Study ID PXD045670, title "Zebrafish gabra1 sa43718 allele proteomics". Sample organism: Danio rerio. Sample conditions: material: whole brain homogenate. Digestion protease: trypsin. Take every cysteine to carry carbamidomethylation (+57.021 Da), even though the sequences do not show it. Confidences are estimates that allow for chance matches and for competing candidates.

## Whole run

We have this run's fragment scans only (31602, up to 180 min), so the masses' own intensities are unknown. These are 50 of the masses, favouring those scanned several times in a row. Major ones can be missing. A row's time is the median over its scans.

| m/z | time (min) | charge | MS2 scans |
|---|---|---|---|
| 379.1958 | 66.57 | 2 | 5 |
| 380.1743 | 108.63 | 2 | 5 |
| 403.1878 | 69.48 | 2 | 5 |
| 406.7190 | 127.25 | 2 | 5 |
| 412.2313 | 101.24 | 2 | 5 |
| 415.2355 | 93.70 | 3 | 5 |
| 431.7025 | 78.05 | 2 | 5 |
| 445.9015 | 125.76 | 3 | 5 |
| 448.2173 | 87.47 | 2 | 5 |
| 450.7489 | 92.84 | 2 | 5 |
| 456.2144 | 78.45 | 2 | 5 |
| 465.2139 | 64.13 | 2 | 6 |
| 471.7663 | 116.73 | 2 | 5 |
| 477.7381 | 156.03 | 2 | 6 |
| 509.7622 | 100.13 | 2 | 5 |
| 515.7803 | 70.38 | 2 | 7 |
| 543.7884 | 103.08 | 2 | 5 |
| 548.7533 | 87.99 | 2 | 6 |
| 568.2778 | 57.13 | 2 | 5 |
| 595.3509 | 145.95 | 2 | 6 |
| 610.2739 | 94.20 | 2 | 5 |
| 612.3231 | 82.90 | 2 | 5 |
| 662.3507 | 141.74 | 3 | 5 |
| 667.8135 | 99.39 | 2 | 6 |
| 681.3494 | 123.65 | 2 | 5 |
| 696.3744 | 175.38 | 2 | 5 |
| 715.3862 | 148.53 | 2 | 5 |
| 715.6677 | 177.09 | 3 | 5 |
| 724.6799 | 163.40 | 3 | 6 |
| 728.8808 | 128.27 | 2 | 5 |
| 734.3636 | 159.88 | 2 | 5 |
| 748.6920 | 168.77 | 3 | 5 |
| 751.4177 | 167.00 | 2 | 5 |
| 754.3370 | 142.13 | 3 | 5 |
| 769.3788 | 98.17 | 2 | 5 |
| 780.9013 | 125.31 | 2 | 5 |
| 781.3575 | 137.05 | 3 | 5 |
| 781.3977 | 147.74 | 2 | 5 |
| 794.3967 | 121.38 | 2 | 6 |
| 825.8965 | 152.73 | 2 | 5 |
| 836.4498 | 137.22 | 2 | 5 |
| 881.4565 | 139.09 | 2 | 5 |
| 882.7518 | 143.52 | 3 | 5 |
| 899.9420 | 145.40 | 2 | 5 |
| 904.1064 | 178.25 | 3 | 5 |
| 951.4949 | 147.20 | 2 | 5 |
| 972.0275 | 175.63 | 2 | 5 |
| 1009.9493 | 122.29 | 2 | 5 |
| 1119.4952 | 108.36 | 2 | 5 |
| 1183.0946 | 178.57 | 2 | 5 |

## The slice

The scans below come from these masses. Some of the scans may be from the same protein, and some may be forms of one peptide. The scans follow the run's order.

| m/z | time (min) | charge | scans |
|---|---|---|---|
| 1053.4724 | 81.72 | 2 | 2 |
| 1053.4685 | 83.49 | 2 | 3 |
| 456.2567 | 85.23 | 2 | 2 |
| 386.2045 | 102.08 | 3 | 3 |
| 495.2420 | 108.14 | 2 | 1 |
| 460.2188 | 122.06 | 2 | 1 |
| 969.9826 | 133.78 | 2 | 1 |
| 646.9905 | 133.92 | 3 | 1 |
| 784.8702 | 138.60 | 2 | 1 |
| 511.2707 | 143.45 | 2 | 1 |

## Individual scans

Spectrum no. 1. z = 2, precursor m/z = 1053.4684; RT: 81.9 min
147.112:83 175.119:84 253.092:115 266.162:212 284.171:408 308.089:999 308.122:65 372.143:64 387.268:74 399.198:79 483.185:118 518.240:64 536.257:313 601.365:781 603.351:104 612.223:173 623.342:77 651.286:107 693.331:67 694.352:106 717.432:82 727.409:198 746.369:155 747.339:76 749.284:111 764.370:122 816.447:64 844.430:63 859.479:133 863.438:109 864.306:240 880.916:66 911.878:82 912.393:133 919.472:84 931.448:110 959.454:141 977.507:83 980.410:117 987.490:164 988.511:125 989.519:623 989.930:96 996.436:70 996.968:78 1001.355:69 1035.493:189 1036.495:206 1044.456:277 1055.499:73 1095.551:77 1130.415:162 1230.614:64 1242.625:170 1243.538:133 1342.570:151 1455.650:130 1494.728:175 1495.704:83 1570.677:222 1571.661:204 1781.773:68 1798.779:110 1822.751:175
Matched peaks: 147.112 y1, 253.092 internal-HD, 266.162 y2-H2O, 284.171 y2, 399.198 y3, 483.185 b4, 518.240 y4-H2O, 536.257 y4, 612.223 b5, 651.286 y5, 746.369 y6-H2O, 747.339 y6-NH3, 749.284 b6, 764.370 y6, 863.438 y7, 864.306 b7, 880.916 y14++, 911.878 b15++, 931.448 y15++, 980.410 b16++, 1001.355 b8, 1044.456 precursor-H2O++, 1130.415 b9, 1242.625 y10, 1342.570 b11, 1455.650 b12, 1494.728 y12, 1570.677 b13, 1822.751 b15
Best match: DETHEHDHEIVLDHDHK (very high)

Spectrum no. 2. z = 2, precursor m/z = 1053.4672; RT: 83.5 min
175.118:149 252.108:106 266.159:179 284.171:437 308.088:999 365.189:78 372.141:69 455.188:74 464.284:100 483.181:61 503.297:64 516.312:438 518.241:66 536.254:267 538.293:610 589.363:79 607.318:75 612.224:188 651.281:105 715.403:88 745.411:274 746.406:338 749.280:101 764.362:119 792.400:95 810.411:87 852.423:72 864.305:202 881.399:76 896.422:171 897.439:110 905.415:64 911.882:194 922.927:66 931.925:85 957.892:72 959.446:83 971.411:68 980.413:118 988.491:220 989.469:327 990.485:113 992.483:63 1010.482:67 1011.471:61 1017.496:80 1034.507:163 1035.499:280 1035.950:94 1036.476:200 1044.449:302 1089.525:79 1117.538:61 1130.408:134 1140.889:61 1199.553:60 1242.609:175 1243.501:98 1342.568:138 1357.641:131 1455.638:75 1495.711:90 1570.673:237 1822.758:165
Same precursor as scan 1, but 2 min later. Recurring here: that scan's b15, b15++, b16++, y2, y4, y5, y6 and y10.
Matched peaks: 266.159 y2-H2O, 284.171 y2, 455.188 a4, 483.181 b4, 518.241 y4-H2O, 536.254 y4, 612.224 b5, 651.281 y5, 749.280 b6, 764.362 y6, 864.305 b7, 911.882 b15++, 922.927 y15-NH3++, 971.411 b16-H2O++, 980.413 b16++, 1044.449 precursor-H2O++, 1130.408 b9, 1242.609 y10, 1243.501 b10, 1342.568 b11, 1357.641 y11, 1455.638 b12, 1570.673 b13, 1822.758 b15
Best match: DETHEHDHEIVLDHDHK (very high)

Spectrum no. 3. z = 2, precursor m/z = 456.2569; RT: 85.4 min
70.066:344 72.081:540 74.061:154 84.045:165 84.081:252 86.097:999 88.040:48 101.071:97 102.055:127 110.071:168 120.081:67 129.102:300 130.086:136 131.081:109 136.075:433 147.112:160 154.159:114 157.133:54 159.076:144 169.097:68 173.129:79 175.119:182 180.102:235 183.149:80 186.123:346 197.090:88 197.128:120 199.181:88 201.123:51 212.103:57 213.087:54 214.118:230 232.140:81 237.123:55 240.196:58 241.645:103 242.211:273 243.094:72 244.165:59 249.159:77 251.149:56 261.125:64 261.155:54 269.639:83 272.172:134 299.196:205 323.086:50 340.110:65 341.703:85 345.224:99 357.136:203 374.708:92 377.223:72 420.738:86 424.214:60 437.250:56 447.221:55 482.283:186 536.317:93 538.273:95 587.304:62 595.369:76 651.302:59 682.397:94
Matched peaks: 86.097 imm. L/I, 110.071 imm. H, 131.081 a2, 159.076 b2, 175.119 y1, 212.103 b3-H2O, 232.140 y2, 241.645 y4++, 341.703 y6++, 345.224 y3, 377.223 y7++, 420.738 y8++, 482.283 y4, 595.369 y5, 682.397 y6
Best match: ASASLHLGR (very high)

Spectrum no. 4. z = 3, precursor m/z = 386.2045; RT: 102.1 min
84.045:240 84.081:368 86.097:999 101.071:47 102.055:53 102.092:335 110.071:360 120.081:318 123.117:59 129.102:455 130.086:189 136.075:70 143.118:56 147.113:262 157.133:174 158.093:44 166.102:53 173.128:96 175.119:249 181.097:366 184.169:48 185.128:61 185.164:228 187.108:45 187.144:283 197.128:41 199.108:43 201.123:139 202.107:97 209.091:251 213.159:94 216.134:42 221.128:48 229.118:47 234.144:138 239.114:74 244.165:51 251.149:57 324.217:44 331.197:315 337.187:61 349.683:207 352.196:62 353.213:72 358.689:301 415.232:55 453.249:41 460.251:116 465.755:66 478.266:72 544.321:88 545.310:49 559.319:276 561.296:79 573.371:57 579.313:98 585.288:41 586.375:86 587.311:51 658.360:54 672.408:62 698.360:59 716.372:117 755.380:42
Matched peaks: 84.045 imm. E-H2O, 84.081 imm. K-NH3, 86.097 imm. L/I, 102.055 a1, 110.071 imm. H, 120.081 imm. F, 129.102 y1-H2O, 130.086 y1-NH3, 147.113 y1, 166.102 y3++, 199.108 a2, 209.091 b2-H2O, 216.134 y2-H2O, 234.144 y2, 239.114 internal-HT, 251.149 internal-IH, 331.197 y3, 349.683 y6-H2O++, 352.196 internal-TIH, 358.689 y6++, 415.232 y7++, 460.251 y4-H2O, 465.755 y8++, 478.266 y4, 561.296 y5-H2O, 579.313 y5, 698.360 y6-H2O, 716.372 y6
Best match: EPTIHTFPSK (very high)

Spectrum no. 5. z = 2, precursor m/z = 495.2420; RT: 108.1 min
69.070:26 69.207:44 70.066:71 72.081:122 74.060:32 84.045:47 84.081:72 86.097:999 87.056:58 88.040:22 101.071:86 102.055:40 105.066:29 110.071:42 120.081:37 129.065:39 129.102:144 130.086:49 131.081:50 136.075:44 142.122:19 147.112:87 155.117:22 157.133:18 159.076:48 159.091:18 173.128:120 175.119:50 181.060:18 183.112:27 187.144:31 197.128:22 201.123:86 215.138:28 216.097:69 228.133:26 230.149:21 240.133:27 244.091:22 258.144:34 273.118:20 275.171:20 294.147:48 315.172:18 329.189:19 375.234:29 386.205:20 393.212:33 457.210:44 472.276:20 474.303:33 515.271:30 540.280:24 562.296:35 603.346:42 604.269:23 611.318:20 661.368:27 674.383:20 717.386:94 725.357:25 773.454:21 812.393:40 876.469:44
Matched peaks: 84.081 imm. K-NH3, 86.097 imm. L/I, 87.056 imm. N, 120.081 imm. F, 129.102 y1-H2O, 130.086 y1-NH3, 136.075 imm. Y, 147.112 y1, 173.128 a2, 183.112 b2-H2O, 201.123 b2, 230.149 y2-CH4SO, 273.118 internal-SNA, 294.147 y2, 386.205 b4, 393.212 y3-CH4SO, 457.210 y3, 540.280 y4-CH4SO, 611.318 y5-CH4SO, 725.357 y6-CH4SO, 812.393 y7-CH4SO
Best match: LSNAFYM[Oxidation]K (very high)
Likely also present: SAINEVVTR/2 at m/z 494.78, with 159.076 b2, 175.119 y1, 375.234 y3, 474.303 y4, 603.346 y5, 717.386 y6

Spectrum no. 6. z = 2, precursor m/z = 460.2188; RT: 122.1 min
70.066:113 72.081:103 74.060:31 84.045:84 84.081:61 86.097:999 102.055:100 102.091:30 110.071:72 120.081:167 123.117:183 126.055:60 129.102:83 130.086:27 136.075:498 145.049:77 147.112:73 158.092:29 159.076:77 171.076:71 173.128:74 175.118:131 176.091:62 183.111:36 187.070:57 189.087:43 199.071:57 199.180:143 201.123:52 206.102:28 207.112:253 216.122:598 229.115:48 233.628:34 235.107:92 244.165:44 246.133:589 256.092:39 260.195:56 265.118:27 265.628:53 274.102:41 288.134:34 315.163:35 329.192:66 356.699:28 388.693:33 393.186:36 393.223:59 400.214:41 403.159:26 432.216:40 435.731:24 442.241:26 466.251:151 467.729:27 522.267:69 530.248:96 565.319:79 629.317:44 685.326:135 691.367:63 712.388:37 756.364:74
Matched peaks: 84.045 imm. E-H2O, 102.055 imm. E, 120.081 imm. F, 136.075 imm. Y, 158.092 y1-NH3, 175.118 y1, 207.112 a2, 235.107 b2, 393.223 y3, 522.267 y4, 685.326 y5, 756.364 y6
Best match: YAYEFAR (very high)

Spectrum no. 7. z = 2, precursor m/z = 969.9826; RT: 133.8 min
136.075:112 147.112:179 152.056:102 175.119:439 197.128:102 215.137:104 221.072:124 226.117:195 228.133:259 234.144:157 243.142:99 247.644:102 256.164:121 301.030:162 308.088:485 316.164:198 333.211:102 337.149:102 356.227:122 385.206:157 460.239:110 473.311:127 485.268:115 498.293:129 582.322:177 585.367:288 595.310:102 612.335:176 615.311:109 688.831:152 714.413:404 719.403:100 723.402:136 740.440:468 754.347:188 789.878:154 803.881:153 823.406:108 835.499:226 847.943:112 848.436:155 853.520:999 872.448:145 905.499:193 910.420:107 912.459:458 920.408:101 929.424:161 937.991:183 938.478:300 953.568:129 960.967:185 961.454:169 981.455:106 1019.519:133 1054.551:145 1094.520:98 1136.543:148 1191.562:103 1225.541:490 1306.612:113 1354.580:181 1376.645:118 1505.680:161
Matched peaks: 175.119 y1, 585.367 y5, 714.413 y6, 847.943 y15++, 912.459 y16++, 960.967 precursor-H2O++, 961.454 precursor-NH3++, 1054.551 y9, 1225.541 b11, 1354.580 b12
Best match: DEQGAERVPQDEPSLLR (high)

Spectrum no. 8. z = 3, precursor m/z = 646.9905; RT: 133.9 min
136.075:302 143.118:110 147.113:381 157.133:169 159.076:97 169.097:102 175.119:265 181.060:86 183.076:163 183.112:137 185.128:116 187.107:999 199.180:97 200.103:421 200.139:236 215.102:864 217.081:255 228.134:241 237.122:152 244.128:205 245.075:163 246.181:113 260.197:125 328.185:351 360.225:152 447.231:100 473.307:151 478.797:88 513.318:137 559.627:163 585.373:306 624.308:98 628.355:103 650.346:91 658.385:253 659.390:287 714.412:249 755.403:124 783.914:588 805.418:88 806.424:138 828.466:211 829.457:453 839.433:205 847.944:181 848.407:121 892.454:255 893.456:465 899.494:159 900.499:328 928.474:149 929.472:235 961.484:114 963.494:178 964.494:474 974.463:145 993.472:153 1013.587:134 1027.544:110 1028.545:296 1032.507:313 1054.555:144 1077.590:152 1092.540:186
The same neutral mass as scan 7, at another charge and at about the same time. Recurring here: that scan's y1, y5, y6, y9 and y15++.
Matched peaks: 175.119 y1, 217.081 a2, 245.075 b2, 585.373 y5, 714.412 y6, 755.403 y13++, 783.914 y14++, 839.433 y15-NH3++, 847.944 y15++, 1054.555 y9
Best match: DEQGAERVPQDEPSLLR (very high)
Likely also present: DVLASM[Oxidation]GQLNVK/2 at m/z 645.84, with 147.113 y1, 215.102 b2, 246.181 y2, 328.185 b3, 360.225 y3, 473.307 y4, 658.385 y6, 805.418 y7, 892.454 y8, 963.494 y9

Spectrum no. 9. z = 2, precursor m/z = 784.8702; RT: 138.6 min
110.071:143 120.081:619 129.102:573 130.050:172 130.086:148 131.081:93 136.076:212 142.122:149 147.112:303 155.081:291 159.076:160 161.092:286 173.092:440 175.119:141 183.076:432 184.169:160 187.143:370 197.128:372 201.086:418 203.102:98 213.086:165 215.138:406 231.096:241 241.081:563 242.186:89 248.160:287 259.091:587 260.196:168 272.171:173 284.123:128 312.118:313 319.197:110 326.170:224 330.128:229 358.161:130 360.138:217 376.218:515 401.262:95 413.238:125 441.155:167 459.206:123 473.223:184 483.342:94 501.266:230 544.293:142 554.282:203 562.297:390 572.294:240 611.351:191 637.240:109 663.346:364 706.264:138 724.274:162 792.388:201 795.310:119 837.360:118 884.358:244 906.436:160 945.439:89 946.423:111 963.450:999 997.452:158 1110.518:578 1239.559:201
Matched peaks: 136.076 imm. Y, 161.092 y2, 187.143 a2, 197.128 b2-H2O, 215.138 b2, 326.170 b3-H2O, 473.223 b4, 544.293 a5, 554.282 b5-H2O, 572.294 b5, 884.358 y8, 997.452 y9
Best match: LTEEVIKYDDDSAA (high)
Likely also present: EAEEFGNETWGATK/2 at m/z 784.84, with 147.112 y1, 201.086 b2, 248.160 y2, 319.197 y3, 330.128 b3, 376.218 y4, 562.297 y5, 663.346 y6, 792.388 y7, 963.450 y9, 1110.518 y10, 1239.559 y11

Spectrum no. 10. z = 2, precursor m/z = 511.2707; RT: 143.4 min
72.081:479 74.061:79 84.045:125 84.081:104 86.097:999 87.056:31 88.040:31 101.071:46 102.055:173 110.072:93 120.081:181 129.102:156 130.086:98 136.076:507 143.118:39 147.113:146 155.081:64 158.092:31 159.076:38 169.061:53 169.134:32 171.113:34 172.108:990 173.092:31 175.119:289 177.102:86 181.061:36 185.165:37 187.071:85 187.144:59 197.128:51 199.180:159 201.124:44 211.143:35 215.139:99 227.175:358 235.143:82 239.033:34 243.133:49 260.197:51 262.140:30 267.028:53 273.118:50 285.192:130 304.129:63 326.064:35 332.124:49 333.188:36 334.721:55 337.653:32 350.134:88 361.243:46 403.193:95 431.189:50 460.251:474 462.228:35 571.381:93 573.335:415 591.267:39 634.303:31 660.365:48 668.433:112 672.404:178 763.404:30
Matched peaks: 72.081 imm. V, 84.045 imm. E-H2O, 86.097 imm. L/I, 88.040 imm. D, 102.055 a1, 136.076 imm. Y, 143.118 internal-LG-CO, 158.092 y1-NH3, 159.076 a2, 169.061 b2-H2O, 171.113 internal-LG, 175.119 y1, 187.071 b2, 273.118 y2-NH3, 332.124 b3-H2O, 350.134 b3, 431.189 b4-H2O, 460.251 y4, 573.335 y5, 672.404 y6
Best match: EGYVLGLDR (very high)

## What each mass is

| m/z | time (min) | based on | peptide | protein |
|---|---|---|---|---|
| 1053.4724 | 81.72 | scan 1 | DETHEHDHEIVLDHDHK | fetub |
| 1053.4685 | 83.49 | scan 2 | DETHEHDHEIVLDHDHK | fetub |
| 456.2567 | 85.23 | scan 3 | ASASLHLGR | fetub |
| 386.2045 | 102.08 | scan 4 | EPTIHTFPSK | fetub |
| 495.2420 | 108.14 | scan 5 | LSNAFYM[Oxidation]K | fetub |
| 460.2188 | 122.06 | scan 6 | YAYEFAR | Vitamin D-binding protein (A0A0R4ITN2) |
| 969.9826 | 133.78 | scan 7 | DEQGAERVPQDEPSLLR | gapvd1 |
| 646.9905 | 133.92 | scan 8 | DEQGAERVPQDEPSLLR | gapvd1 |
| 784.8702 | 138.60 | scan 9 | LTEEVIKYDDDSAA | Vitamin D-binding protein (A0A0R4ITN2) |
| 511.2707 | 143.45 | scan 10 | EGYVLGLDR | fetub |

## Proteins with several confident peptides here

- Scans 1, 2, 3, 4, 5 and 10: 5 peptides of Fetuin B (fetub, E7FE90). These scans cover residues 52-68, 189-197, 372-388 and 460-469 of its 499 residues.
- Scans 6 and 9: 2 peptides of Vitamin D-binding protein (gc, A0A0R4ITN2). These scans cover residues 160-166 and 452-465 of its 465 residues.